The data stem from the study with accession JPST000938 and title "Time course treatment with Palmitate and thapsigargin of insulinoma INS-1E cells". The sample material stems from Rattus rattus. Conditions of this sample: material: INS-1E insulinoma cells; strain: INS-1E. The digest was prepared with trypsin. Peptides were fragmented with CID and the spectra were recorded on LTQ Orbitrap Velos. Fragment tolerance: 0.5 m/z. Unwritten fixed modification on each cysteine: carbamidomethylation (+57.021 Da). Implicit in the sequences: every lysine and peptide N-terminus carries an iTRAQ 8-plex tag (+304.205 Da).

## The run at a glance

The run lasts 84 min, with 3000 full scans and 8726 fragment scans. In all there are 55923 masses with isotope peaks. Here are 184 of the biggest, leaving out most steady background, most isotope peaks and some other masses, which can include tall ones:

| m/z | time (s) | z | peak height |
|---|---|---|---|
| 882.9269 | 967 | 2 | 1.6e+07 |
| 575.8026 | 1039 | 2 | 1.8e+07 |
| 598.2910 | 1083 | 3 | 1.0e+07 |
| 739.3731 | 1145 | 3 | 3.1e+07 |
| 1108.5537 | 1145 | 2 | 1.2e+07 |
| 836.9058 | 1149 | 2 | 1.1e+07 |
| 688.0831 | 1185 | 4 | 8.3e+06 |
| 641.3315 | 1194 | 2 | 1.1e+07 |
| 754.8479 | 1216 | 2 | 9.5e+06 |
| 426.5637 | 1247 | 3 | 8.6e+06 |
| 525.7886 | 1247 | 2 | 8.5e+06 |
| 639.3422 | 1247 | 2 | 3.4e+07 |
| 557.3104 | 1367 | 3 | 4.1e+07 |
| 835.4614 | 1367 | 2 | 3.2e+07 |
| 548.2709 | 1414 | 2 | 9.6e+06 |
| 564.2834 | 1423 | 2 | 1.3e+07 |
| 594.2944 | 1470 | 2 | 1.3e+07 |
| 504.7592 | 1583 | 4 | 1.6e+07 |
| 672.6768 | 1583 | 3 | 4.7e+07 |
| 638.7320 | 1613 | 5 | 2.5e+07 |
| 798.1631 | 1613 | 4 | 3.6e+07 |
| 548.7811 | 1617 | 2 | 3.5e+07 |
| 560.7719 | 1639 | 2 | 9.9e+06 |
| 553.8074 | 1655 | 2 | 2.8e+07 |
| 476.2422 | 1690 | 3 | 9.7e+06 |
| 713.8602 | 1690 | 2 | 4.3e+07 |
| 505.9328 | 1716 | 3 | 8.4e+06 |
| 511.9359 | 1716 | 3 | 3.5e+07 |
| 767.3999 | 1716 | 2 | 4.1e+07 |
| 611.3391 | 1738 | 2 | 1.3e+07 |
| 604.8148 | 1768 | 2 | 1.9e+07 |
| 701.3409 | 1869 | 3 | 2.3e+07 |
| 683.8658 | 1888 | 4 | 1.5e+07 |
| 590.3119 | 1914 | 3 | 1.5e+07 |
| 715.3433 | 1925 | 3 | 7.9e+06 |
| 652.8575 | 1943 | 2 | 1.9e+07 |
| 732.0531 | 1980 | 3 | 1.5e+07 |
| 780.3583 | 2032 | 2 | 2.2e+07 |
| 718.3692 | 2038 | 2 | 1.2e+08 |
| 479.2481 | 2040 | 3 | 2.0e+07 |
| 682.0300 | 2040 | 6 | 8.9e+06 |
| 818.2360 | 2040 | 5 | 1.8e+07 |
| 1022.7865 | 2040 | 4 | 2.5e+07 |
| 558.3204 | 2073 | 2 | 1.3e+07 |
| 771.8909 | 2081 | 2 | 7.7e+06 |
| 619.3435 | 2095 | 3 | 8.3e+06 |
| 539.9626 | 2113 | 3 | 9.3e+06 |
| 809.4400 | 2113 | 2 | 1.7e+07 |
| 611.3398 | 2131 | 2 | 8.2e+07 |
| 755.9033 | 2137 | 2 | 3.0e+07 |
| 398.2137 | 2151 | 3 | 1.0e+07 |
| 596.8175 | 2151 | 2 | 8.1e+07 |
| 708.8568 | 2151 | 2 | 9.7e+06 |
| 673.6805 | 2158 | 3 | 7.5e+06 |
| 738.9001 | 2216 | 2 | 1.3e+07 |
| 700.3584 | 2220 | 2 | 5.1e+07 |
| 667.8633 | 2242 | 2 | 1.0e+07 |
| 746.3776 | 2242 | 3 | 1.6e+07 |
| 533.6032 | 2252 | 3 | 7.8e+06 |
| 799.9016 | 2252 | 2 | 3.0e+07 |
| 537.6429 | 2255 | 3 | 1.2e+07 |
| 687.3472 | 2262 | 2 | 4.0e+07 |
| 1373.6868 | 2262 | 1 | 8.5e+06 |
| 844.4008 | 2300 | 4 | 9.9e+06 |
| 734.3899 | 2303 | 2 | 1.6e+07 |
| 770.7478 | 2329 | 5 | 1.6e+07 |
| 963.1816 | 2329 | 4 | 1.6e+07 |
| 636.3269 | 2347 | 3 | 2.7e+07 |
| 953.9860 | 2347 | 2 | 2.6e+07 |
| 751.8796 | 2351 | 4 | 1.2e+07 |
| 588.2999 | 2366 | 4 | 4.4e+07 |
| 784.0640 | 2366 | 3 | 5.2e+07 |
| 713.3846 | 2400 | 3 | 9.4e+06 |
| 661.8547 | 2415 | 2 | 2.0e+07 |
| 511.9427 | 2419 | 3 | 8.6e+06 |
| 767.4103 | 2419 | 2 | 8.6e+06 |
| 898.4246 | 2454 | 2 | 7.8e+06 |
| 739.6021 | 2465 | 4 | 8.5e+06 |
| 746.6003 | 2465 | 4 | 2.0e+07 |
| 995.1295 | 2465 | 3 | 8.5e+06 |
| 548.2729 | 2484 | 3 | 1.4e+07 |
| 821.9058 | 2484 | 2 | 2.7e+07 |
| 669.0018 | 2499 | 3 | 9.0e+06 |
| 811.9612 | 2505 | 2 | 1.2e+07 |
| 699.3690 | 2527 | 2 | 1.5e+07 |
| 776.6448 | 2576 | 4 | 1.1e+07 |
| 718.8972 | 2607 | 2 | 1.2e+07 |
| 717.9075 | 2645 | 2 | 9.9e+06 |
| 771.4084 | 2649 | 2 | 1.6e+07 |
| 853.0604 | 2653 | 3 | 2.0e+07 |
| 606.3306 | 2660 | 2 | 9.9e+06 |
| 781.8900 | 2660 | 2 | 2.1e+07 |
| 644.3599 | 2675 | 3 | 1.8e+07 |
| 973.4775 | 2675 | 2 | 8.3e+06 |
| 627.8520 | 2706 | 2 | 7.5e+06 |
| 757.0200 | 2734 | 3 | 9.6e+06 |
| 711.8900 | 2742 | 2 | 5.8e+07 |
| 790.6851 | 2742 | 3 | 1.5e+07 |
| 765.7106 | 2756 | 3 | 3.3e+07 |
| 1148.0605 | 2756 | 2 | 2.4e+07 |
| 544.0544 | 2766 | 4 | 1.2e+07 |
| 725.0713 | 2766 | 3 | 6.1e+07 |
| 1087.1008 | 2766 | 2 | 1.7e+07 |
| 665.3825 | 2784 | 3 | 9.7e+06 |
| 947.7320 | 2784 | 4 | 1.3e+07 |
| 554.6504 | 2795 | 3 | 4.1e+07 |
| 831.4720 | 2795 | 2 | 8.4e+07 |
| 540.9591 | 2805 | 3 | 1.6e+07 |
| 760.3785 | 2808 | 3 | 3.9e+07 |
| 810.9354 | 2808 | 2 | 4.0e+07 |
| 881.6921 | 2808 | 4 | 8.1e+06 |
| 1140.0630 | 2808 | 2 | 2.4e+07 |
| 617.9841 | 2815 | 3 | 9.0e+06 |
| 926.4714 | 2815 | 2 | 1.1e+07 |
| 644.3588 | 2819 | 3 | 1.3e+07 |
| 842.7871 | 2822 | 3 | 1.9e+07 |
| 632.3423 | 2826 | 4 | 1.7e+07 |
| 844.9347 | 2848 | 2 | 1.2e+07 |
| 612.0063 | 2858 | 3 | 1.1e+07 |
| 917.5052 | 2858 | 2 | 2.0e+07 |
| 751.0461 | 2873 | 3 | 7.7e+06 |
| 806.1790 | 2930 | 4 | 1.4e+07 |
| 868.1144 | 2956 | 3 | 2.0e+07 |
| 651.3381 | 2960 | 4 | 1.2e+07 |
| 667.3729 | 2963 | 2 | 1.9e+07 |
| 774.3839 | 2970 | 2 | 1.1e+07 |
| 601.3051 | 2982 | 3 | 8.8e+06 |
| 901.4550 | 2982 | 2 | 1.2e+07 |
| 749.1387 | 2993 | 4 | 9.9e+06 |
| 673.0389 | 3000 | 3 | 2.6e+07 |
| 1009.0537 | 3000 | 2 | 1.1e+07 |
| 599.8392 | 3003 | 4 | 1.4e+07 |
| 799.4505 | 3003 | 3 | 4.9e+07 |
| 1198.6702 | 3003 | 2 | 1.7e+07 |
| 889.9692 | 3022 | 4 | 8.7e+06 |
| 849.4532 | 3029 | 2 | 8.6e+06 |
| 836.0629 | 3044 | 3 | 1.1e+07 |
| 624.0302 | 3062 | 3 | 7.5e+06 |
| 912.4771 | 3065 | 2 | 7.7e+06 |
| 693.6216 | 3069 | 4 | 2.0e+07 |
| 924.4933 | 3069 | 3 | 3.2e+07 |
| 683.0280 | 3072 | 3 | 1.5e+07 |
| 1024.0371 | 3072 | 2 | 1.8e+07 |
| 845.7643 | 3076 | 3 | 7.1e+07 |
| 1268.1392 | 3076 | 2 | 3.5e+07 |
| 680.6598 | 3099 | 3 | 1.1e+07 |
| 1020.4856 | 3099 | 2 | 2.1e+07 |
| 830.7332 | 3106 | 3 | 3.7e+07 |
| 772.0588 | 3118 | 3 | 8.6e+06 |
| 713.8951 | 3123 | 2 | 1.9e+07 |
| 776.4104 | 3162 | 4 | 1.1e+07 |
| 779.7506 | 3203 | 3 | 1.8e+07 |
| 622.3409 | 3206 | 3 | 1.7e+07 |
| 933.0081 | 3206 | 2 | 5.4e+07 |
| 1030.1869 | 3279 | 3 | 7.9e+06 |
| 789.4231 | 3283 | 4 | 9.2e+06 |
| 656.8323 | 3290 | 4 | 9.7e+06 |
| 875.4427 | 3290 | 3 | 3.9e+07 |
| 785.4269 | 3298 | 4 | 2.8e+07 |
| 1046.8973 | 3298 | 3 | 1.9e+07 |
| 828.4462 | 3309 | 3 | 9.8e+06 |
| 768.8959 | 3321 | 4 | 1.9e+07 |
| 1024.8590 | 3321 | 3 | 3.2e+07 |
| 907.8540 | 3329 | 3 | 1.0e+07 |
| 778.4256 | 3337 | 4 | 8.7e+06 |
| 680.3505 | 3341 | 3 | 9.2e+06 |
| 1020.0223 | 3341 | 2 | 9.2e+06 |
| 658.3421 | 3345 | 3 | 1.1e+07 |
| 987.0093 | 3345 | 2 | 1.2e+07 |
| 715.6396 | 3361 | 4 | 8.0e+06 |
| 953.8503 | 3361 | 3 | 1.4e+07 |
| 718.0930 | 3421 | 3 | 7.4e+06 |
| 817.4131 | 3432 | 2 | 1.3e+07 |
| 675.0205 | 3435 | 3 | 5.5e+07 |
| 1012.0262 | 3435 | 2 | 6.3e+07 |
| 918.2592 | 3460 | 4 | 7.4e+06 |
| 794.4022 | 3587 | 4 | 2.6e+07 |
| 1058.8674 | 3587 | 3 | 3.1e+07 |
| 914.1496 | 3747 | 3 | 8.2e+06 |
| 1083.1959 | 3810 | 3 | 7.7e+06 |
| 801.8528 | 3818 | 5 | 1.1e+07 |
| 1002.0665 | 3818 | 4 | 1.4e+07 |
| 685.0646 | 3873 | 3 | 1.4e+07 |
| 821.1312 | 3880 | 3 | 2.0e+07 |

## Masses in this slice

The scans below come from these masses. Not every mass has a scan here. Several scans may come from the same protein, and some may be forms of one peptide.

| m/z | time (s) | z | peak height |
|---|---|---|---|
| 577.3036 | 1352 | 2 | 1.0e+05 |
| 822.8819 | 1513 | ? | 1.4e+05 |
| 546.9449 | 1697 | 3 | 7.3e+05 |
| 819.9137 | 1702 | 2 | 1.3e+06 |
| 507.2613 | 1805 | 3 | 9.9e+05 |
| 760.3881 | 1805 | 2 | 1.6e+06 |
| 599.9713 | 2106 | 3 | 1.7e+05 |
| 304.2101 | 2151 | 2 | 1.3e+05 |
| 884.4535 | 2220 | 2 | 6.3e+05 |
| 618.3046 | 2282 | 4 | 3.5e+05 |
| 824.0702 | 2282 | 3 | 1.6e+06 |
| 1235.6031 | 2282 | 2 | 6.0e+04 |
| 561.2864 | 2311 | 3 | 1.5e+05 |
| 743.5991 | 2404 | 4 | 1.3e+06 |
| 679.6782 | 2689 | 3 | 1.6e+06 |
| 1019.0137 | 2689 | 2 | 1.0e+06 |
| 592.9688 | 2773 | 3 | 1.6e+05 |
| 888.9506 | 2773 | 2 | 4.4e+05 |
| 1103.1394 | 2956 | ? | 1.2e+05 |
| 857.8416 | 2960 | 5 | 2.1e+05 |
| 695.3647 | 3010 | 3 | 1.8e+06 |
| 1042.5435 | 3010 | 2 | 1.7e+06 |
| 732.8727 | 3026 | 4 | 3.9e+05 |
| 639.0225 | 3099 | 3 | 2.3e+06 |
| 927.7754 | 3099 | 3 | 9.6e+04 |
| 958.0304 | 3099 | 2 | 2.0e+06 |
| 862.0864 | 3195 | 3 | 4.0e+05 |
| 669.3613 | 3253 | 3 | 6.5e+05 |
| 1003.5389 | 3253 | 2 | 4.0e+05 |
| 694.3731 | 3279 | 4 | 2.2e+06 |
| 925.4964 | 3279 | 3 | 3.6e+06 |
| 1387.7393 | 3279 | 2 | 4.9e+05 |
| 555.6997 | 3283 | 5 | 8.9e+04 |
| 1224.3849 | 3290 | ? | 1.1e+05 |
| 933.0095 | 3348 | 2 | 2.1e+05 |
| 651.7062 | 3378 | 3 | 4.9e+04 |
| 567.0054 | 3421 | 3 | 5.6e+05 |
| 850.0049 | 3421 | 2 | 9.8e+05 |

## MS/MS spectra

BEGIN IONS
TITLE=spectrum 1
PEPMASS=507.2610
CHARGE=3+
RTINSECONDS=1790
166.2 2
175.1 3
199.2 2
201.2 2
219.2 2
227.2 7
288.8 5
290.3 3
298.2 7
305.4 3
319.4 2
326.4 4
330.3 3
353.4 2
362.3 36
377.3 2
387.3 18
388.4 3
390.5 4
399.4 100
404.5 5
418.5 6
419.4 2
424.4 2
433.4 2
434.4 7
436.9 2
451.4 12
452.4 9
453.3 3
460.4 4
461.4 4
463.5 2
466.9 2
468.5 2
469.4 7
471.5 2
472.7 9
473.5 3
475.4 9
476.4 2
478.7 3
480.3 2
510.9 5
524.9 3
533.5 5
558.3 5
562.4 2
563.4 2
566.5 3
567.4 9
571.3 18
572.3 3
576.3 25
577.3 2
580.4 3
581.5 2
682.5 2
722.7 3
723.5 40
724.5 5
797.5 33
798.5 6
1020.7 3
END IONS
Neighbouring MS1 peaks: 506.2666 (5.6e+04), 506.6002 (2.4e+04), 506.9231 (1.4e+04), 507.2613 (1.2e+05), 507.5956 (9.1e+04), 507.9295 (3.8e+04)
First choice: EAAM(+15.99)PEAIPDR
Conf.: near certain, 99%
Other candidates: none
What each peak is: {"175.1": "y1", "290.3": "y2", "387.3": "y3", "571.3": "y5", "797.5": "y7", "399.4": "y7^2", "472.7": "y8^2", "434.4": "b1", "576.3": "b3", "723.5": "b4", "362.3": "b4^2", "475.4": "b6^2", "1020.7": "b7", "510.9": "b7^2", "567.4": "b8^2", "388.4": "y3 isotope", "572.3": "y5 isotope", "577.3": "b3 isotope", "724.5": "b4 isotope", "798.5": "y7 isotope"}

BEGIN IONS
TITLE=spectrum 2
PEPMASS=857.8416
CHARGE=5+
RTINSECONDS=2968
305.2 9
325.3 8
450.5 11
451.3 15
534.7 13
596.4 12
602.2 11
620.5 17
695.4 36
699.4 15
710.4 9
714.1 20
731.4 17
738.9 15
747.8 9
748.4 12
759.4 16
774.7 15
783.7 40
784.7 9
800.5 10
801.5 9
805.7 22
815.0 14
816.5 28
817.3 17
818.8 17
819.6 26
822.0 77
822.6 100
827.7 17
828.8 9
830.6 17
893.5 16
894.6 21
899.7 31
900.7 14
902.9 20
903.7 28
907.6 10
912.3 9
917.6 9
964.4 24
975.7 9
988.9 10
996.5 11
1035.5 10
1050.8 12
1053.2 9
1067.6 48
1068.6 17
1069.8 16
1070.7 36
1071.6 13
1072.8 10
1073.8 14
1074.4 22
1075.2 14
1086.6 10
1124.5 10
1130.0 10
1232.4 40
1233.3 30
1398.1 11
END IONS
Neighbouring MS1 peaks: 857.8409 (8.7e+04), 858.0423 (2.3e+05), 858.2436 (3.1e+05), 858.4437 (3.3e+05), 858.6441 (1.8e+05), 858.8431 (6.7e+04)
First choice: SEGEGEAATADDGAASVPGAVPKPW(+31.99)QVPAPASEVQIR
Conf.: long shot, 35%
Other candidates: something else - likely, 65%
What each peak is: {"731.4": "y6", "899.7": "y8", "450.5": "y8^2", "1067.6": "y10", "1232.4": "y20^2", "822.0": "y20^3", "907.6": "y23^3", "1050.8": "y28^3", "893.5": "b6", "964.4": "b7", "1035.5": "b8", "988.9": "b19^2 or y26^3", "900.7": "y8 isotope", "1068.6": "y10 isotope"}

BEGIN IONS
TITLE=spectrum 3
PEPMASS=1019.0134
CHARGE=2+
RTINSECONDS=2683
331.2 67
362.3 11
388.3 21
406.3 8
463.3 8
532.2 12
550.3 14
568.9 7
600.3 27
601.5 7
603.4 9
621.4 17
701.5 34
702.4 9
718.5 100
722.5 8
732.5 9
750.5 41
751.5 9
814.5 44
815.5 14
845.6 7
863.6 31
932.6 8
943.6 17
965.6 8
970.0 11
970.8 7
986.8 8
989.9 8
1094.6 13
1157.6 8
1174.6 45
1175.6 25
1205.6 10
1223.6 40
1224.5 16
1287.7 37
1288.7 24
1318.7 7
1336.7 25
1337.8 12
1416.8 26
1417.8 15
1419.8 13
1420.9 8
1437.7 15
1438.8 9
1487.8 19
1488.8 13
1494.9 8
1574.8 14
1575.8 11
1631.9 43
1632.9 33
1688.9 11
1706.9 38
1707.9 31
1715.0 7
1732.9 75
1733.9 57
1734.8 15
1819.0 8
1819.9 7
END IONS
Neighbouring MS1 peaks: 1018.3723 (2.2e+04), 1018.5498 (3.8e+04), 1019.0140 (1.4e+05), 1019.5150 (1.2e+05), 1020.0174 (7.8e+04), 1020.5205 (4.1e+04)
First choice: TGSAELCAEITGPDGVR
Conf.: near certain, 99%
Other candidates: none
What each peak is: {"331.2": "y3", "600.3": "y6", "701.5": "y7", "814.5": "y8", "943.6": "y9", "1174.6": "y11", "1287.7": "y12", "1416.8": "y13", "1487.8": "y14", "1574.8": "y15", "1631.9": "y16", "406.3": "b1", "463.3": "b2", "550.3": "b3", "621.4": "b4", "750.5": "b5", "863.6": "b6", "1094.6": "b8", "1223.6": "b9", "1336.7": "b10", "1437.7": "b11", "1494.9": "b12", "1706.9": "b14", "1157.6": "y11-NH3", "532.2": "b3-H2O", "603.4": "b4-H2O", "732.5": "b5-H2O", "845.6": "b6-H2O", "1205.6": "b9-H2O", "1318.7": "b10-H2O", "1419.8": "b11-H2O", "1688.9": "b14-H2O", "722.5": "a5", "601.5": "y6 isotope", "702.4": "y7 isotope", "751.5": "b5 isotope", "815.5": "y8 isotope", "1175.6": "y11 isotope", "1224.5": "b9 isotope", "1288.7": "y12 isotope", "1337.8": "b10 isotope", "1417.8": "y13 isotope", "1420.9": "b11-H2O isotope", "1438.8": "b11 isotope", "1488.8": "y14 isotope", "1575.8": "y15 isotope", "1632.9": "y16 isotope", "1707.9": "b14 isotope"}

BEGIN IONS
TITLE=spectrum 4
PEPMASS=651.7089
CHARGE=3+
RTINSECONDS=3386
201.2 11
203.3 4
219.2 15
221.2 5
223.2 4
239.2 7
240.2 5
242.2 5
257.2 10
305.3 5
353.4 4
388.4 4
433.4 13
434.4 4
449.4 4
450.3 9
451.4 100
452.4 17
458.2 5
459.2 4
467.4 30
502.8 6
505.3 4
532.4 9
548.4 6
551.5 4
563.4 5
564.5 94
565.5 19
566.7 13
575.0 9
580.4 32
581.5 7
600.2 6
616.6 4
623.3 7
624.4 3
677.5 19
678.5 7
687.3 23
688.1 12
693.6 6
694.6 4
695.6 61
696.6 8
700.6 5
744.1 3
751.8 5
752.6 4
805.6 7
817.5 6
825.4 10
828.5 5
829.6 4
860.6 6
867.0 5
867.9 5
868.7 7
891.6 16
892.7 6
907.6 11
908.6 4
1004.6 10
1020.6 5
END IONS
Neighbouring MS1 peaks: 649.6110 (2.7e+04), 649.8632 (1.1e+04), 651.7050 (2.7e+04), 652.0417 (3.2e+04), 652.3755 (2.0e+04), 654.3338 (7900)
First choice: none found

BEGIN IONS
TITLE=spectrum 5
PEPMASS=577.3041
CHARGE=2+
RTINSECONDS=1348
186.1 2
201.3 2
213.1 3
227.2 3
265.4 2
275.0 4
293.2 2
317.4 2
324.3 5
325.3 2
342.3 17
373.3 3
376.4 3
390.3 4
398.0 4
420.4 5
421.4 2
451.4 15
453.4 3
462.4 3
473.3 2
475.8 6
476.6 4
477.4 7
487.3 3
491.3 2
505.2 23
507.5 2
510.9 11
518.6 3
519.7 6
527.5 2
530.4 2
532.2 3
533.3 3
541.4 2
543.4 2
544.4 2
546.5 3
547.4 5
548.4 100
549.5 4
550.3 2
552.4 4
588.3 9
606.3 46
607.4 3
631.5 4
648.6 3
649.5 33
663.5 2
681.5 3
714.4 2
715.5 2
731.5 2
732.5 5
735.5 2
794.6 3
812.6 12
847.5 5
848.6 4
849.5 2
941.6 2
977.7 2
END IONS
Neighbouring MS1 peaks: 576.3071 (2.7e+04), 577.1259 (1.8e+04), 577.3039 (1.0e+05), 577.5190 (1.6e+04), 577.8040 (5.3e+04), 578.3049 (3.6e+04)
First choice: no peptide assigned

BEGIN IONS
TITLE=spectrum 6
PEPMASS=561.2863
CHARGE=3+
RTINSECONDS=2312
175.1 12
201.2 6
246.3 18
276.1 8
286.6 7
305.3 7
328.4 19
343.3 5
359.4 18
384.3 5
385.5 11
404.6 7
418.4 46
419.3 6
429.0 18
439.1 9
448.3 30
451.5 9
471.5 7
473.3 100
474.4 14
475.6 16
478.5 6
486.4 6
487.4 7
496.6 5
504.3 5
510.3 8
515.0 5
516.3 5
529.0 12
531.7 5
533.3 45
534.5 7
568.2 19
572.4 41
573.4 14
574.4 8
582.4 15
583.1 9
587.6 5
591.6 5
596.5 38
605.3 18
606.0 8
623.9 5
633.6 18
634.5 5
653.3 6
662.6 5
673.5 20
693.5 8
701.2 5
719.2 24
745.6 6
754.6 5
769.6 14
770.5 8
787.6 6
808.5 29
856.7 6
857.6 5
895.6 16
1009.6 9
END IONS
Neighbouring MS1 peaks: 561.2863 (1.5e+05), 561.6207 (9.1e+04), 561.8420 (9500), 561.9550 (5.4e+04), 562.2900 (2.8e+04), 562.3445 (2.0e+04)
First choice: LDCDSNTVNLAR
Conf.: near certain, 99%
Other candidates: none
What each peak is: {"175.1": "y1", "246.3": "y2", "359.4": "y3", "473.3": "y4", "572.4": "y5", "673.5": "y6", "787.6": "y7", "418.4": "b1", "533.3": "b2", "693.5": "b3", "808.5": "b4", "895.6": "b5", "448.3": "b5^2", "1009.6": "b6", "605.3": "b8^2", "662.6": "b9^2", "719.2": "b10^2", "754.6": "b11^2", "328.4": "y6-H2O^2", "385.5": "y7-H2O^2", "429.0": "y8-H2O^2", "623.9": "y11-H2O^2", "596.5": "b8-H2O^2", "419.3": "b1 isotope", "474.4": "y4 isotope", "534.5": "b2 isotope", "573.4": "y5 isotope"}

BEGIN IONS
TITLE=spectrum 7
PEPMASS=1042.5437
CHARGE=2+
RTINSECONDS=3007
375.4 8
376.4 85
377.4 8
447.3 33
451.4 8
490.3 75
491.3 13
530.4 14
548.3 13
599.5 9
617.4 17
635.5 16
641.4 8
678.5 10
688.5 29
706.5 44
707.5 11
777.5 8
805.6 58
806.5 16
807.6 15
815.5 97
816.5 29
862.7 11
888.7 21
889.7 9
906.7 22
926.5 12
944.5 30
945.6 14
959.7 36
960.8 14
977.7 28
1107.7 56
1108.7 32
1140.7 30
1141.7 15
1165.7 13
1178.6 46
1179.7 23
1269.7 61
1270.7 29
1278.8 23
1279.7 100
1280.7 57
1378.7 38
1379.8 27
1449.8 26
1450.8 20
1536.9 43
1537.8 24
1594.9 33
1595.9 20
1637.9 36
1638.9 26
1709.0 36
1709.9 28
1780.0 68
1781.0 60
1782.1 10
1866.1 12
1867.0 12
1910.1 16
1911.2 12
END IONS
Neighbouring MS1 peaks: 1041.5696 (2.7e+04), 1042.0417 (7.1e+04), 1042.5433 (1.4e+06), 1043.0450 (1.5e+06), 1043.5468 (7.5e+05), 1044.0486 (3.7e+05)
First choice: AATSAVTAYEPLDSLDR
Conf.: near certain, 99%
Other candidates: none
What each peak is: {"490.3": "y4", "815.5": "y7", "944.5": "y8", "1107.7": "y9", "1178.6": "y10", "1279.7": "y11", "1378.7": "y12", "1449.8": "y13", "1536.9": "y14", "1637.9": "y15", "1709.0": "y16", "376.4": "b1", "447.3": "b2", "548.3": "b3", "635.5": "b4", "706.5": "b5", "805.6": "b6", "906.7": "b7", "977.7": "b8", "1140.7": "b9", "1269.7": "b10", "1594.9": "b13", "1910.1": "b16", "926.5": "y8-H2O", "530.4": "b3-H2O", "617.4": "b4-H2O", "688.5": "b5-H2O", "888.7": "b7-H2O", "959.7": "b8-H2O", "678.5": "a5", "777.5": "a6", "377.4": "b1 isotope", "491.3": "y4 isotope", "707.5": "b5 isotope", "806.5": "b6 isotope", "816.5": "y7 isotope", "889.7": "b7-H2O isotope", "945.6": "y8 isotope", "960.8": "b8-H2O isotope", "1108.7": "y9 isotope", "1141.7": "b9 isotope", "1179.7": "y10 isotope", "1270.7": "b10 isotope", "1280.7": "y11 isotope", "1379.8": "y12 isotope", "1450.8": "y13 isotope", "1537.8": "y14 isotope", "1595.9": "b13 isotope", "1638.9": "y15 isotope", "1709.9": "y16 isotope", "1911.2": "b16 isotope"}

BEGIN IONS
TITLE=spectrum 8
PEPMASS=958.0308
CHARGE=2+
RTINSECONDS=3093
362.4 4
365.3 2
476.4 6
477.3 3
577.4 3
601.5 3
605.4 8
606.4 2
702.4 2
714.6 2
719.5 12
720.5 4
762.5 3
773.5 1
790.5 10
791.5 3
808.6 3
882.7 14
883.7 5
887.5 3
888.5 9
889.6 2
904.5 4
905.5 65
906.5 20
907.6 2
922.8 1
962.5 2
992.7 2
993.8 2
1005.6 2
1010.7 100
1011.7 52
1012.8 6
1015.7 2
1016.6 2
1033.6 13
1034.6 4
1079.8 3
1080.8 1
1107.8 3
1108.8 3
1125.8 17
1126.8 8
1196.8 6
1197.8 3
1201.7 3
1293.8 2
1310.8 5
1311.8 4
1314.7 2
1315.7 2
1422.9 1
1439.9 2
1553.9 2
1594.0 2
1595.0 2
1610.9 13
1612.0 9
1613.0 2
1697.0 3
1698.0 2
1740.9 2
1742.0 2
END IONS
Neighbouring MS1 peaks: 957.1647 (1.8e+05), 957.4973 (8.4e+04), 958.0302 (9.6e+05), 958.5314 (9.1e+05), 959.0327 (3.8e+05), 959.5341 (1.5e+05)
First choice: GNENAN(+0.98)GAPAITLLVR
Conf.: near certain, 99%
Other candidates: none
What each peak is: {"601.5": "y5", "714.6": "y6", "882.7": "y8", "1010.7": "y10", "1125.8": "y11", "1196.8": "y12", "1310.8": "y13", "1553.9": "y15", "362.4": "b1", "476.4": "b2", "605.4": "b3", "719.5": "b4", "790.5": "b5", "905.5": "b6", "962.5": "b7", "1033.6": "b8", "1201.7": "b10", "1314.7": "b11", "992.7": "y10-H2O", "993.8": "y10-NH3", "1107.8": "y11-H2O", "702.4": "b4-NH3", "773.5": "b5-NH3", "887.5": "b6-H2O", "888.5": "b6-NH3", "1016.6": "b8-NH3", "577.4": "a3", "762.5": "a5", "606.4": "b3 isotope", "791.5": "b5 isotope", "883.7": "y8 isotope", "889.6": "b6-NH3 isotope", "906.5": "b6 isotope", "1011.7": "y10 isotope", "1034.6": "b8 isotope", "1126.8": "y11 isotope", "1197.8": "y12 isotope", "1311.8": "y13 isotope", "1315.7": "b11 isotope"}

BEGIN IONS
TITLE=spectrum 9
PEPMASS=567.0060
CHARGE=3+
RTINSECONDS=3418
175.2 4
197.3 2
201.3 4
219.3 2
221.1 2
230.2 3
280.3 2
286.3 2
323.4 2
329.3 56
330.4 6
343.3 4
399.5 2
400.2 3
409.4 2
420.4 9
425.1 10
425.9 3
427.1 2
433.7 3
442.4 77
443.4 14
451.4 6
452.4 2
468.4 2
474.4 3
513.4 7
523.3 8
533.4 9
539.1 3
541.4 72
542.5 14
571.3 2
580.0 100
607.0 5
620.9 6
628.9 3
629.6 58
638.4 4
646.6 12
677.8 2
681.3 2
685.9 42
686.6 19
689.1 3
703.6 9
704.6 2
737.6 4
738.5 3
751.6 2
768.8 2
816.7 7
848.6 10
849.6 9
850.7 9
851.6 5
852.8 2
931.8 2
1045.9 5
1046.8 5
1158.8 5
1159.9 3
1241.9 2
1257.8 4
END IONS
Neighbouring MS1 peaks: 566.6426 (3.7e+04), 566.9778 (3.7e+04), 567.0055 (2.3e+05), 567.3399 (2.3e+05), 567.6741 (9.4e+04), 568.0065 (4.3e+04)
First choice: DLIGIDNLVIPGR
Conf.: near certain, 99%
Other candidates: none
What each peak is: {"175.2": "y1", "329.3": "y3", "541.4": "y5", "768.8": "y7", "420.4": "b1", "533.4": "b2", "646.6": "b3", "703.6": "b4", "816.7": "b5", "931.8": "b6", "1045.9": "b7", "1158.8": "b8", "580.0": "b8^2", "1257.8": "b9", "629.6": "b9^2", "685.9": "b10^2", "442.4": "y4 or y8^2", "542.5": "y5 isotope", "704.6": "b4 isotope", "1159.9": "b8 isotope"}

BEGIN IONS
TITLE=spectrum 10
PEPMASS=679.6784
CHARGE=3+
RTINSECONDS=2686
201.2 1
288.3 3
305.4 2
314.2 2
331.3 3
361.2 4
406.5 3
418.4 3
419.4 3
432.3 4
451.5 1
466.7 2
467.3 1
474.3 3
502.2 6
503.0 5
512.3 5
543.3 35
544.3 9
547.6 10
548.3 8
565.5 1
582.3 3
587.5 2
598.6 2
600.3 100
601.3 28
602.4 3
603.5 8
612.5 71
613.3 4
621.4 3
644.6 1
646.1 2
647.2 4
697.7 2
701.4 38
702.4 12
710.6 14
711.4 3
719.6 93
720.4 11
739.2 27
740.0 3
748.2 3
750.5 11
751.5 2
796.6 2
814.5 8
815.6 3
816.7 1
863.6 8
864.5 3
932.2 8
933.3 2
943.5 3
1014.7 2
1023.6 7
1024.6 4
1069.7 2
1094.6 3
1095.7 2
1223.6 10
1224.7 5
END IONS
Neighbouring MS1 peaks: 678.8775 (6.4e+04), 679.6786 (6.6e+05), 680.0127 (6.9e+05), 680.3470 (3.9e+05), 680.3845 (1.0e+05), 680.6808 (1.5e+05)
The same neutral mass as scan 3, at another charge and at about the same time. The peaks in common include that scan's b6, b8, b9, y3, y6, y7, y8 and y9.
First choice: TGSAELCAEITGPDGVR
Conf.: near certain, 99%
Other candidates: none
What each peak is: {"331.3": "y3", "543.3": "y5", "600.3": "y6", "701.4": "y7", "814.5": "y8", "943.5": "y9", "621.4": "b4", "750.5": "b5", "863.6": "b6", "1023.6": "b7", "1094.6": "b8", "547.6": "b8^2", "1223.6": "b9", "612.5": "b9^2", "719.6": "b11^2", "932.2": "b16^2", "582.3": "y6-H2O", "710.6": "b11-H2O^2", "739.2": "b12-H2O^2", "603.5": "b9-H2O^2 or b4-H2O", "544.3": "y5 isotope", "601.3": "y6 isotope", "702.4": "y7 isotope", "751.5": "b5 isotope", "815.6": "y8 isotope", "864.5": "b6 isotope", "1024.6": "b7 isotope", "1095.7": "b8 isotope", "1224.7": "b9 isotope"}

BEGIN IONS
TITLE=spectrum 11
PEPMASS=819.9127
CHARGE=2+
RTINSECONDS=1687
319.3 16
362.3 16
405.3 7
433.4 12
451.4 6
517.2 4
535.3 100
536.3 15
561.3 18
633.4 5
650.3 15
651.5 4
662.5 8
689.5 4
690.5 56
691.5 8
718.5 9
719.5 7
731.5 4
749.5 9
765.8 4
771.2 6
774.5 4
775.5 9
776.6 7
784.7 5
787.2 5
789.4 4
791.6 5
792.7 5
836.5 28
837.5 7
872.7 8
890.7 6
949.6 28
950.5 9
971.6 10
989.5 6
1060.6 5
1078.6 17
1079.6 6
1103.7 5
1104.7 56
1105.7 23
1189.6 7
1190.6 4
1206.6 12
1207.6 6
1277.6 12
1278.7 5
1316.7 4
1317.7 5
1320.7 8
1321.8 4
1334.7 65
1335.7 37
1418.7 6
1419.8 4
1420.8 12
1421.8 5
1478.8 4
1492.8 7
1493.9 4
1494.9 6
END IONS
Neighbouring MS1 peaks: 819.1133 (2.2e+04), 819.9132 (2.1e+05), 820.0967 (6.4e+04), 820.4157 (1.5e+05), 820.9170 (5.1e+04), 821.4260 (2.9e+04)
First choice: GAQEISVDSEGSR
Conf.: near certain, 99%
Other candidates: none
What each peak is: {"319.3": "y3", "535.3": "y5", "650.3": "y6", "749.5": "y7", "836.5": "y8", "949.6": "y9", "1078.6": "y10", "1206.6": "y11", "1277.6": "y12", "362.3": "b1", "433.4": "b2", "561.3": "b3", "690.5": "b4", "890.7": "b6", "1104.7": "b8", "1320.7": "b10", "517.2": "y5-H2O", "633.4": "y6-NH3", "731.5": "y7-H2O", "1060.6": "y10-H2O", "1189.6": "y11-NH3", "872.7": "b6-H2O", "971.6": "b7-H2O", "405.3": "a2", "662.5": "a4", "775.5": "a5", "536.3": "y5 isotope", "651.5": "y6 isotope", "691.5": "b4 isotope", "837.5": "y8 isotope", "950.5": "y9 isotope", "1079.6": "y10 isotope", "1105.7": "b8 isotope", "1190.6": "y11-NH3 isotope", "1207.6": "y11 isotope", "1278.7": "y12 isotope", "1321.8": "b10 isotope"}

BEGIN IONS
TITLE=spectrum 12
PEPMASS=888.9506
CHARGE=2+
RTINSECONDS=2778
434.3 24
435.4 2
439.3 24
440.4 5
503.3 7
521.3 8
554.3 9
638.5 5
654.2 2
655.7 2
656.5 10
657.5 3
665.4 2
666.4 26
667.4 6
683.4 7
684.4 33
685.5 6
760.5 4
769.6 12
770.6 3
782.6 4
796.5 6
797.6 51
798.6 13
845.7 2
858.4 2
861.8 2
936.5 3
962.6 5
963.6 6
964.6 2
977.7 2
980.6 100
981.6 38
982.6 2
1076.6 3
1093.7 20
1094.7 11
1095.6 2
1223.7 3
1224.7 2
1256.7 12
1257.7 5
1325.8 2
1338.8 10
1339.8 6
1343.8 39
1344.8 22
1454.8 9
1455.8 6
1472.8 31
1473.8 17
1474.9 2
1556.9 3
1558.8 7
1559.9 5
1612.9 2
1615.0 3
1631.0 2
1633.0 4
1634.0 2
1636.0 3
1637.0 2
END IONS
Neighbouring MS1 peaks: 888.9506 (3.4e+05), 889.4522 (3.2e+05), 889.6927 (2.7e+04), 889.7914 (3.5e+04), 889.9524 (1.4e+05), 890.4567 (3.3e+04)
First choice: ESYIPTVEDTYR
Conf.: near certain, 99%
Other candidates: none
What each peak is: {"439.3": "y3", "554.3": "y4", "683.4": "y5", "782.6": "y6", "980.6": "y8", "1093.7": "y9", "1256.7": "y10", "1343.8": "y11", "434.3": "b1", "521.3": "b2", "684.4": "b3", "797.6": "b4", "1094.7": "b7", "1223.7": "b8", "1338.8": "b9", "665.4": "y5-H2O", "962.6": "y8-H2O", "963.6": "y8-NH3", "1325.8": "y11-H2O", "503.3": "b2-H2O", "666.4": "b3-H2O", "977.7": "b6-H2O", "656.5": "a3", "769.6": "a4", "435.4": "b1 isotope", "440.4": "y3 isotope", "685.5": "b3 isotope", "798.6": "b4 isotope", "964.6": "y8-NH3 isotope", "981.6": "y8 isotope", "1095.6": "b7 isotope", "1224.7": "b8 isotope", "1257.7": "y10 isotope", "1339.8": "b9 isotope", "1344.8": "y11 isotope"}

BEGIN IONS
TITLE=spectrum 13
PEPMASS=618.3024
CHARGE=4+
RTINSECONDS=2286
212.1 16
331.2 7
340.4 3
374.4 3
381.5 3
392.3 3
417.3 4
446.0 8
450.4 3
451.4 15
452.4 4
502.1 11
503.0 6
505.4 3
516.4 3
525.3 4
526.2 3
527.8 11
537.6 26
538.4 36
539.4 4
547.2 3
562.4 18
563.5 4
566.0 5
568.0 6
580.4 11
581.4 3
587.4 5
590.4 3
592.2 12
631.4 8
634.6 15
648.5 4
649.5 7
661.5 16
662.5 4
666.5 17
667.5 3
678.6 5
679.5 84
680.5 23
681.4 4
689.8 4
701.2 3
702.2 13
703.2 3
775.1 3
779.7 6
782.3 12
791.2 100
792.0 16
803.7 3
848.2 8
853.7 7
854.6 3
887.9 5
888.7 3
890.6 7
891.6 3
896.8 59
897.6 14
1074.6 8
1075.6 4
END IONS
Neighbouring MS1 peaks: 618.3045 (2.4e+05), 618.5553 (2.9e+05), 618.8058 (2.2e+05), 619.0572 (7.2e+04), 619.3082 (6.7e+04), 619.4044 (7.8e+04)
First choice: TSSVPNPSEPDHDTDAVLER
Conf.: near certain, 99%
Other candidates: none
What each peak is: {"417.3": "y3", "516.4": "y4", "587.4": "y5", "702.2": "y6", "634.6": "y11^2", "791.2": "y14^2", "527.8": "y14^3", "848.2": "y15^2", "896.8": "y16^2", "580.4": "b3", "679.5": "b4", "890.6": "b6", "446.0": "b6^2", "1074.6": "b8", "562.4": "b3-H2O", "661.5": "b4-H2O", "782.3": "y14-H2O^2 or y14-NH3^2", "563.5": "b3-H2O isotope", "581.4": "b3 isotope", "662.5": "b4-H2O isotope", "680.5": "b4 isotope", "703.2": "y6 isotope", "891.6": "b6 isotope", "1075.6": "b8 isotope"}

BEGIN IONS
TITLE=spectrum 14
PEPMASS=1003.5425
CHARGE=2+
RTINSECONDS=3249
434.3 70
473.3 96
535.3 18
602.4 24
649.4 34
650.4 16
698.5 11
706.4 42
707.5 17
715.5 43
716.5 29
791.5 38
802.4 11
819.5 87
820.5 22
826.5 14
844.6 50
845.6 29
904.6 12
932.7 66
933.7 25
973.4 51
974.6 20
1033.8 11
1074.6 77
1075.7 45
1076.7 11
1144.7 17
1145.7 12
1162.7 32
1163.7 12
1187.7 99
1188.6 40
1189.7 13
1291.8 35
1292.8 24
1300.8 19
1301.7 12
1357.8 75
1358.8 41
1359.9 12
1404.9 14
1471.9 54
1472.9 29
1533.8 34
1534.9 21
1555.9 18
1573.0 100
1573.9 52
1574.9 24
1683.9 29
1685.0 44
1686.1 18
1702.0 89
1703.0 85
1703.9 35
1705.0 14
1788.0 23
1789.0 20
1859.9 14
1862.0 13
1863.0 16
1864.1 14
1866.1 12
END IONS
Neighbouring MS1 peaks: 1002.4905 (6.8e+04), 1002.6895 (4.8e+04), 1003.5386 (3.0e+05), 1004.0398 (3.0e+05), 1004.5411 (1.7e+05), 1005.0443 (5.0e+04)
First choice: ETNGLLTEELEGLQR
Conf.: near certain, 99%
Other candidates: none
What each peak is: {"473.3": "y4", "602.4": "y5", "715.5": "y6", "844.6": "y7", "973.4": "y8", "1074.6": "y9", "1187.7": "y10", "1300.8": "y11", "1357.8": "y12", "1471.9": "y13", "1573.0": "y14", "434.3": "b1", "535.3": "b2", "649.4": "b3", "706.4": "b4", "819.5": "b5", "932.7": "b6", "1162.7": "b8", "1291.8": "b9", "1404.9": "b10", "1533.8": "b11", "698.5": "y6-NH3", "826.5": "y7-H2O", "1555.9": "y14-NH3", "802.4": "b5-NH3", "1144.7": "b8-H2O", "791.5": "a5", "904.6": "a6", "650.4": "b3 isotope", "707.5": "b4 isotope", "820.5": "b5 isotope", "845.6": "y7 isotope", "933.7": "b6 isotope", "974.6": "y8 isotope", "1075.7": "y9 isotope", "1163.7": "b8 isotope", "1188.6": "y10 isotope", "1292.8": "b9 isotope", "1301.7": "y11 isotope", "1358.8": "y12 isotope", "1472.9": "y13 isotope", "1534.9": "b11 isotope", "1573.9": "y14 isotope"}

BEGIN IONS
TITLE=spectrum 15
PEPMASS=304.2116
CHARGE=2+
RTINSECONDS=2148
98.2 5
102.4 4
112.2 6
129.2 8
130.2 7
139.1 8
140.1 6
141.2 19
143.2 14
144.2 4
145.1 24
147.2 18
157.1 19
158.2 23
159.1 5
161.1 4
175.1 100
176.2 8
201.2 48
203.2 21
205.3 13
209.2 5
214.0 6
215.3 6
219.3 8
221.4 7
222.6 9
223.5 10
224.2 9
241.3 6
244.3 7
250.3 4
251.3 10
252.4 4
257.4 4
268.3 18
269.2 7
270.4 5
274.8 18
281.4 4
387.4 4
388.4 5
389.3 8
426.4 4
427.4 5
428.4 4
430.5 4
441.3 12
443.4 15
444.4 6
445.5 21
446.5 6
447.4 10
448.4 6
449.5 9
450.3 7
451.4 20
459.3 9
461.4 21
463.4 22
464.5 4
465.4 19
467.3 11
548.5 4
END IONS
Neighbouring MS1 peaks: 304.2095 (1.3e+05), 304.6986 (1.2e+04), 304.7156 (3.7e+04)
First choice: no peptide assigned

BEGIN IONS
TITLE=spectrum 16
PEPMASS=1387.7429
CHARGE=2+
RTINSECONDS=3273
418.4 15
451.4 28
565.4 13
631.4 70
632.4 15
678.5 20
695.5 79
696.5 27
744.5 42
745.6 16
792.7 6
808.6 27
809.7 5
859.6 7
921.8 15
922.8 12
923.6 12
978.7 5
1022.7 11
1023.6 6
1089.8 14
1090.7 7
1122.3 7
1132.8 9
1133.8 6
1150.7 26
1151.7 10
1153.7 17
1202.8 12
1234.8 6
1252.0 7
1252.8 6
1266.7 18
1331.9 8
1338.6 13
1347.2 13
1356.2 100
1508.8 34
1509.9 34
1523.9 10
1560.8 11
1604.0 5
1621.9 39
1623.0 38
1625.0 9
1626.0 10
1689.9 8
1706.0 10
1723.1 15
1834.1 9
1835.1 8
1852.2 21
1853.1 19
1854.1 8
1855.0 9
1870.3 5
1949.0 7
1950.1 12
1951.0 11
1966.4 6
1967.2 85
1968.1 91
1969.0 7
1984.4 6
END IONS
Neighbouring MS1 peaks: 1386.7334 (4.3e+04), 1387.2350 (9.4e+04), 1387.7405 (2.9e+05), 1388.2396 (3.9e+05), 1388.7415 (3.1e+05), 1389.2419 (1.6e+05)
First choice: LFLNETQTQEITEDIPM(+15.99)K
Conf.: near certain, 99%
Other candidates: none
What each peak is: {"451.4": "y1", "695.5": "y3", "808.6": "y4", "923.6": "y5", "1153.7": "y7", "1266.7": "y8", "1523.9": "y10", "1625.0": "y11", "418.4": "b1", "565.4": "b2", "678.5": "b3", "792.7": "b4", "921.8": "b5", "1022.7": "b6", "1150.7": "b7", "1508.8": "b10", "1621.9": "b11", "1723.1": "b12", "1852.2": "b13", "1967.2": "b14", "1132.8": "b7-H2O", "1234.8": "b8-NH3", "1604.0": "b11-H2O", "1706.0": "b12-NH3", "1834.1": "b13-H2O", "1949.0": "b14-H2O", "1950.1": "b14-NH3", "696.5": "y3 isotope", "809.7": "y4 isotope", "1023.6": "b6 isotope", "1151.7": "b7 isotope", "1509.9": "b10 isotope", "1623.0": "b11 isotope", "1626.0": "y11 isotope", "1835.1": "b13-H2O isotope", "1853.1": "b13 isotope", "1951.0": "b14-NH3 isotope", "1968.1": "b14 isotope"}

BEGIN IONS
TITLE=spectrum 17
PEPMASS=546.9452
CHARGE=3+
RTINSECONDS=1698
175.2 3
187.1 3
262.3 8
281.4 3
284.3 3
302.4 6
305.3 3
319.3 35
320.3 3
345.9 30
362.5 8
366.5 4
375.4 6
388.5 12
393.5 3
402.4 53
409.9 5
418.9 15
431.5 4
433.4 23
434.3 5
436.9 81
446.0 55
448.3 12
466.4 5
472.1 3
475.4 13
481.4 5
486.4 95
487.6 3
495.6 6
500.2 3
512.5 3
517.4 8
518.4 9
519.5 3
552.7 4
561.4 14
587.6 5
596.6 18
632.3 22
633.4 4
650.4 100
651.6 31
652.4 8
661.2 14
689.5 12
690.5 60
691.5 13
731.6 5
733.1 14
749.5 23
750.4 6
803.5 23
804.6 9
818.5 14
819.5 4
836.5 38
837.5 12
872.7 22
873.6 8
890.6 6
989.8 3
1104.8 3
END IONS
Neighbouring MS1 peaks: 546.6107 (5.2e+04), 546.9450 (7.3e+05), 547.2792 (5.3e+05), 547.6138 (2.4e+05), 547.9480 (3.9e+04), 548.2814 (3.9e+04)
Same neutral mass as scan 11, at another charge and at about the same time. The peaks in common include that scan's b3, b4, b6, b8, y3, y6, y7 and y8.
First choice: GAQEISVDSEGSR
Conf.: near certain, 99%
Other candidates: none
What each peak is: {"175.2": "y1", "262.3": "y2", "319.3": "y3", "448.3": "y4", "650.4": "y6", "749.5": "y7", "375.4": "y7^2", "836.5": "y8", "418.9": "y8^2", "475.4": "y9^2", "362.5": "b1", "433.4": "b2", "561.4": "b3", "690.5": "b4", "345.9": "b4^2", "803.5": "b5", "402.4": "b5^2", "890.6": "b6", "446.0": "b6^2", "989.8": "b7", "495.6": "b7^2", "1104.8": "b8", "596.6": "b9^2", "661.2": "b10^2", "689.5": "b11^2", "733.1": "b12^2", "517.4": "y5-H2O", "518.4": "y5-NH3", "632.3": "y6-H2O", "818.5": "y8-H2O", "409.9": "y8-H2O^2", "466.4": "y9-H2O^2", "872.7": "b6-H2O", "436.9": "b6-H2O^2", "486.4": "b7-H2O^2", "587.6": "b9-H2O^2", "434.3": "b2 isotope", "519.5": "y5-NH3 isotope", "691.5": "b4 isotope", "750.4": "y7 isotope", "804.6": "b5 isotope", "819.5": "y8-H2O isotope", "837.5": "y8 isotope", "873.6": "b6-H2O isotope"}

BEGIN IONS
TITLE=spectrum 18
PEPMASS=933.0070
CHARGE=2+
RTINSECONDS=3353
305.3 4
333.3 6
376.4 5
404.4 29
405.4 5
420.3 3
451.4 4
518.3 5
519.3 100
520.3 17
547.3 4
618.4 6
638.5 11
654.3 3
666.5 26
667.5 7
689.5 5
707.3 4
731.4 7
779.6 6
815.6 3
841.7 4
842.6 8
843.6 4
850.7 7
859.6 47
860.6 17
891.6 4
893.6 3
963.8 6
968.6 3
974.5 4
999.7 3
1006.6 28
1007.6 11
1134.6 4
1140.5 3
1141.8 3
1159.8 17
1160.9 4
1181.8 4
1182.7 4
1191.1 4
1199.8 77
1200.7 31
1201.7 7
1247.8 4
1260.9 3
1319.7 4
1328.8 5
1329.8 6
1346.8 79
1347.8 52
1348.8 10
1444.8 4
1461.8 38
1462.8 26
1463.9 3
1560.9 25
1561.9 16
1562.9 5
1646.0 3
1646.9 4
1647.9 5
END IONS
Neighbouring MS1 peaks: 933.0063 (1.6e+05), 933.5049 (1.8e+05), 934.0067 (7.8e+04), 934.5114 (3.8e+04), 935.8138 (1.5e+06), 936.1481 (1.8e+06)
First choice: VDFPQDQLATLTGR
Conf.: near certain, 99%
Other candidates: none
What each peak is: {"333.3": "y3", "547.3": "y5", "618.4": "y6", "859.6": "y8", "974.5": "y9", "1199.8": "y11", "1346.8": "y12", "1461.8": "y13", "404.4": "b1", "519.3": "b2", "666.5": "b3", "891.6": "b5", "1006.6": "b6", "1134.6": "b7", "1247.8": "b8", "841.7": "y8-H2O", "842.6": "y8-NH3", "1181.8": "y11-H2O", "1328.8": "y12-H2O", "1329.8": "y12-NH3", "1444.8": "y13-NH3", "376.4": "a1", "638.5": "a3", "405.4": "b1 isotope", "520.3": "b2 isotope", "667.5": "b3 isotope", "843.6": "y8-NH3 isotope", "860.6": "y8 isotope", "1007.6": "b6 isotope", "1200.7": "y11 isotope", "1347.8": "y12 isotope", "1462.8": "y13 isotope"}

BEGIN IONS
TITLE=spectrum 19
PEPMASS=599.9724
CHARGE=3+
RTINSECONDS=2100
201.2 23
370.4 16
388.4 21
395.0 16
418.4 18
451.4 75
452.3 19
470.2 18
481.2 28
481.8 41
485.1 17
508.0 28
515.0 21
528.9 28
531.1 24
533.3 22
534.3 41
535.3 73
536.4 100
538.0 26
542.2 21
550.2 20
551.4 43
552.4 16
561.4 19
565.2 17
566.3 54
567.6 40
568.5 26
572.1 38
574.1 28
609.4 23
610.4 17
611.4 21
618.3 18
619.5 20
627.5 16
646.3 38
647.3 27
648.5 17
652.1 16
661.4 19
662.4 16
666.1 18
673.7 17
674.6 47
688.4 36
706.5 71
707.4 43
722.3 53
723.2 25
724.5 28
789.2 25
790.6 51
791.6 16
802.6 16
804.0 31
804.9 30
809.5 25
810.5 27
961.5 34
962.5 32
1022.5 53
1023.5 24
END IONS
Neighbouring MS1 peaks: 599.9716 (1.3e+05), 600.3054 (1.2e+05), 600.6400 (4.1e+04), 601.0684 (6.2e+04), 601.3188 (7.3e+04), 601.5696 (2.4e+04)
First choice: none found

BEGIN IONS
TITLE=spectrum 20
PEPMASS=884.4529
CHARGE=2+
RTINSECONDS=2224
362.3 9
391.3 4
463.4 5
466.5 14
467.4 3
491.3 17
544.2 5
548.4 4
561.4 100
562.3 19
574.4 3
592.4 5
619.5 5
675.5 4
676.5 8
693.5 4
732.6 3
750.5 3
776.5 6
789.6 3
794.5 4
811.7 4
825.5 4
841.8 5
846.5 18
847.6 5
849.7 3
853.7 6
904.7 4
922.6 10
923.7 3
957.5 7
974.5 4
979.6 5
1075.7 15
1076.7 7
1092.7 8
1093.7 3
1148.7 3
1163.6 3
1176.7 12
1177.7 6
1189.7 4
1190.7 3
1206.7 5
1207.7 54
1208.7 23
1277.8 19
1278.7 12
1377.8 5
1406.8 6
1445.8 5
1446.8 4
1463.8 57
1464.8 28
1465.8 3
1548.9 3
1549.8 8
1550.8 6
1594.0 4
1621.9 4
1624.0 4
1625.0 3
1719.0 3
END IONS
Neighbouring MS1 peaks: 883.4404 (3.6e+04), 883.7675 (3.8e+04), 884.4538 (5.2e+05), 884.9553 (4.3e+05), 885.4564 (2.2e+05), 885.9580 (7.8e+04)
First choice: no peptide assigned

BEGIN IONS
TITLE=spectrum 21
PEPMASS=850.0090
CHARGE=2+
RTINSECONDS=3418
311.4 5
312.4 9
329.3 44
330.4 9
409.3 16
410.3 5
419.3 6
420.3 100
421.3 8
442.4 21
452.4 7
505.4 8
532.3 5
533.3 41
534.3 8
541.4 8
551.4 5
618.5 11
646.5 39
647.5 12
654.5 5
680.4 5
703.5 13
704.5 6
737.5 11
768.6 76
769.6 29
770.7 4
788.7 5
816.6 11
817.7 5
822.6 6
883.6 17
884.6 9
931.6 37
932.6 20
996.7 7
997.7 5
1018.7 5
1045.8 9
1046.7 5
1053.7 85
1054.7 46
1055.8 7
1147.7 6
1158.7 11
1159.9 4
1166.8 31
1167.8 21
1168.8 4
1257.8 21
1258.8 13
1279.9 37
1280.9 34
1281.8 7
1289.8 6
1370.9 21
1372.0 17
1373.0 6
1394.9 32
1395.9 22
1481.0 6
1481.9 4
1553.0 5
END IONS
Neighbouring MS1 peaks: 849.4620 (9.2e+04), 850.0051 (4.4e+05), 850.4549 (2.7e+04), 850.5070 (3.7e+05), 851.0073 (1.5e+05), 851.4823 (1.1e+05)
Same neutral mass as scan 9, in a different charge state and at about the same time. Shared peaks include that scan's b5, b6, b7, b8, b9, y3, y5 and y7.
First choice: DLIGIDNLVIPGR
Conf.: near certain, 99%
Other candidates: none
What each peak is: {"329.3": "y3", "442.4": "y4", "541.4": "y5", "654.5": "y6", "768.6": "y7", "883.6": "y8", "996.7": "y9", "1053.7": "y10", "1166.8": "y11", "1279.9": "y12", "420.3": "b1", "533.3": "b2", "646.5": "b3", "703.5": "b4", "816.6": "b5", "931.6": "b6", "1045.8": "b7", "1158.7": "b8", "1257.8": "b9", "1370.9": "b10", "311.4": "y3-H2O", "505.4": "a2", "618.5": "a3", "788.7": "a5", "421.3": "b1 isotope", "534.3": "b2 isotope", "647.5": "b3 isotope", "704.5": "b4 isotope", "769.6": "y7 isotope", "817.7": "b5 isotope", "884.6": "y8 isotope", "932.6": "b6 isotope", "997.7": "y9 isotope", "1046.7": "b7 isotope", "1054.7": "y10 isotope", "1159.9": "b8 isotope", "1167.8": "y11 isotope", "1258.8": "b9 isotope", "1280.9": "y12 isotope", "1372.0": "b10 isotope"}

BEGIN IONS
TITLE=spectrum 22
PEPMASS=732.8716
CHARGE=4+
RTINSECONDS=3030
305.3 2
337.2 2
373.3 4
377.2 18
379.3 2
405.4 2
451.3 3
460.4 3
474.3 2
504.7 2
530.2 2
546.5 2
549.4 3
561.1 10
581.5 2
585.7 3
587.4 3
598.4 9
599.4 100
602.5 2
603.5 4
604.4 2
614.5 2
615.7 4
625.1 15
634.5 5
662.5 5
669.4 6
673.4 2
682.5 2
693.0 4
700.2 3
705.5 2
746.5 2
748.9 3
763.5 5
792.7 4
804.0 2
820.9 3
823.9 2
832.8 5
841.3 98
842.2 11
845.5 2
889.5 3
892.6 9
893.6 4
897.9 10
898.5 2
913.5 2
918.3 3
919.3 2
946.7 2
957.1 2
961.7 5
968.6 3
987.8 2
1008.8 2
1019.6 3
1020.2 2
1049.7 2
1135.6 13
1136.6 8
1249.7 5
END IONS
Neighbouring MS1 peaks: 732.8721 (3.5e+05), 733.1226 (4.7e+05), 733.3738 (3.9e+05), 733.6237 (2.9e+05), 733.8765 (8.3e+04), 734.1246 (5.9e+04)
First choice: no confident match

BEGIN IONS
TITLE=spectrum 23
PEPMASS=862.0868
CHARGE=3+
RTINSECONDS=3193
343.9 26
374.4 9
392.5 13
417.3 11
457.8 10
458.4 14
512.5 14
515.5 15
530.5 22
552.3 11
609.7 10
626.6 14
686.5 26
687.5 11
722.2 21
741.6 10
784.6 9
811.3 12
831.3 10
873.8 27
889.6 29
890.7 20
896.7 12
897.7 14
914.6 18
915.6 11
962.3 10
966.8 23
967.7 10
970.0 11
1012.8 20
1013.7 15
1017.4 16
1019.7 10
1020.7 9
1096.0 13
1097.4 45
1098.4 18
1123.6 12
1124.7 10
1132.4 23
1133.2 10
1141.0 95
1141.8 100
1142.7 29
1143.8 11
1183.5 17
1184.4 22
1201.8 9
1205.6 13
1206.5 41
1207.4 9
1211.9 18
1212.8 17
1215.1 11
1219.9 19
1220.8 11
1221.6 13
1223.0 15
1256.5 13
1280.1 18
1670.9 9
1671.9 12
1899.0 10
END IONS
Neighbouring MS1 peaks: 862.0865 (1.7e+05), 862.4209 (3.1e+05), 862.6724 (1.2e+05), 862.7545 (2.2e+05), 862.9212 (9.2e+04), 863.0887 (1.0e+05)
First choice: SCTGESSENGLEDIDRILER
Conf.: near certain, 99%
Other candidates: none
What each peak is: {"417.3": "y3", "530.5": "y4", "686.5": "y5", "343.9": "y5^2", "914.6": "y7", "515.5": "y8^2", "722.2": "y12^2", "873.8": "y15^2", "966.8": "y17^2", "1017.4": "y18^2", "1097.4": "y19^2", "552.3": "b2", "1256.5": "b9", "1670.9": "b13", "1899.0": "b15", "1141.0": "b18^2", "1205.6": "b19^2", "512.5": "y4-H2O", "784.6": "y6-NH3", "896.7": "y7-H2O", "687.5": "y5 isotope", "915.6": "y7 isotope", "1671.9": "b13 isotope"}

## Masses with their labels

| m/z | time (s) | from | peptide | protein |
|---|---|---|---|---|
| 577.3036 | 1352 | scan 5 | no label | - |
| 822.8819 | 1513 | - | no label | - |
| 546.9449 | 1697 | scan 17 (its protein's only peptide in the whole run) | GAQEISVDSEGSR | Bod1l1 (rests on one peptide) |
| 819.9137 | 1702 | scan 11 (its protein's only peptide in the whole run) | GAQEISVDSEGSR | Bod1l1 (rests on one peptide) |
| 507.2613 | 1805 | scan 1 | EAAM(+15.99)PEAIPDR | Epb41l2 |
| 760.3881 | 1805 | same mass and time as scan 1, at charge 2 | EAAM(+15.99)PEAIPDR | Epb41l2 |
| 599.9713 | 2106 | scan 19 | no label | - |
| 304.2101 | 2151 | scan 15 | no label | - |
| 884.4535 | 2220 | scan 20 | no label | - |
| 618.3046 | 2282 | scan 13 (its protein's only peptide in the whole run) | TSSVPNPSEPDHDTDAVLER | Virma (rests on one peptide) |
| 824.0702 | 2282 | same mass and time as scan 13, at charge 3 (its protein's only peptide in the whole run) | TSSVPNPSEPDHDTDAVLER | Virma (rests on one peptide) |
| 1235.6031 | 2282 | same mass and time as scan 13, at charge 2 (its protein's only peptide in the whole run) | TSSVPNPSEPDHDTDAVLER | Virma (rests on one peptide) |
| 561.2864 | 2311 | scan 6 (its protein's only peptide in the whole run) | LDCDSNTVNLAR | Rnf146 (rests on one peptide) |
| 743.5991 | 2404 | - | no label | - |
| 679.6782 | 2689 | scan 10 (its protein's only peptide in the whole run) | TGSAELCAEITGPDGVR | Trim3 (rests on one peptide) |
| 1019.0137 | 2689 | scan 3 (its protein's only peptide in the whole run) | TGSAELCAEITGPDGVR | Trim3 (rests on one peptide) |
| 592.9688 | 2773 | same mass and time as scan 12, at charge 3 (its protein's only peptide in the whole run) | ESYIPTVEDTYR | Diras2 (rests on one peptide) |
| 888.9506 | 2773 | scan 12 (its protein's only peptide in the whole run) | ESYIPTVEDTYR | Diras2 (rests on one peptide) |
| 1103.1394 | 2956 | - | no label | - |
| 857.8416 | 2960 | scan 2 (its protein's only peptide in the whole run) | SEGEGEAATADDGAASVPGAVPKPW(+31.99)QVPAPASEVQIR (only a guess) | Babam1, if the peptide is right (rests on one peptide) |
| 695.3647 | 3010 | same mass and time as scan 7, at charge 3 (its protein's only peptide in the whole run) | AATSAVTAYEPLDSLDR | Rbm15 (rests on one peptide) |
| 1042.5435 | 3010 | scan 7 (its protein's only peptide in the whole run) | AATSAVTAYEPLDSLDR | Rbm15 (rests on one peptide) |
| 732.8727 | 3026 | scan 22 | no label | - |
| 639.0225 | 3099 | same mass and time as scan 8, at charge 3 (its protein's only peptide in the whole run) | GNENAN(+0.98)GAPAITLLVR | Supt16h (rests on one peptide) |
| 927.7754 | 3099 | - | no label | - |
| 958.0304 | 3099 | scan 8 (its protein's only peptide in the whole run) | GNENAN(+0.98)GAPAITLLVR | Supt16h (rests on one peptide) |
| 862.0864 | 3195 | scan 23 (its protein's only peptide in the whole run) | SCTGESSENGLEDIDRILER | Tcf25 (rests on one peptide) |
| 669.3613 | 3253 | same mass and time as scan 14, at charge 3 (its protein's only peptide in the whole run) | ETNGLLTEELEGLQR | Mad1l1 (rests on one peptide) |
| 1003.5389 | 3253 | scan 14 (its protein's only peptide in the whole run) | ETNGLLTEELEGLQR | Mad1l1 (rests on one peptide) |
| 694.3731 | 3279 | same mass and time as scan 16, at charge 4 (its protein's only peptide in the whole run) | LFLNETQTQEITEDIPM(+15.99)K | Iars1 (rests on one peptide) |
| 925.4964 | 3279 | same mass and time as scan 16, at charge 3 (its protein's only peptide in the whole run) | LFLNETQTQEITEDIPM(+15.99)K | Iars1 (rests on one peptide) |
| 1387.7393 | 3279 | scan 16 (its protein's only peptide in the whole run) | LFLNETQTQEITEDIPM(+15.99)K | Iars1 (rests on one peptide) |
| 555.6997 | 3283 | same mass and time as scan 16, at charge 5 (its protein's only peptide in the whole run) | LFLNETQTQEITEDIPM(+15.99)K | Iars1 (rests on one peptide) |
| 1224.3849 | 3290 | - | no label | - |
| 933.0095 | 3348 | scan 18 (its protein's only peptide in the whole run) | VDFPQDQLATLTGR | Mdh2 (rests on one peptide) |
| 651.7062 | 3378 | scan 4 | no label | - |
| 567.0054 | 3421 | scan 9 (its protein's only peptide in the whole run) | DLIGIDNLVIPGR | Farp1 (rests on one peptide) |
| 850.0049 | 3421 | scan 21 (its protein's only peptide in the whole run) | DLIGIDNLVIPGR | Farp1 (rests on one peptide) |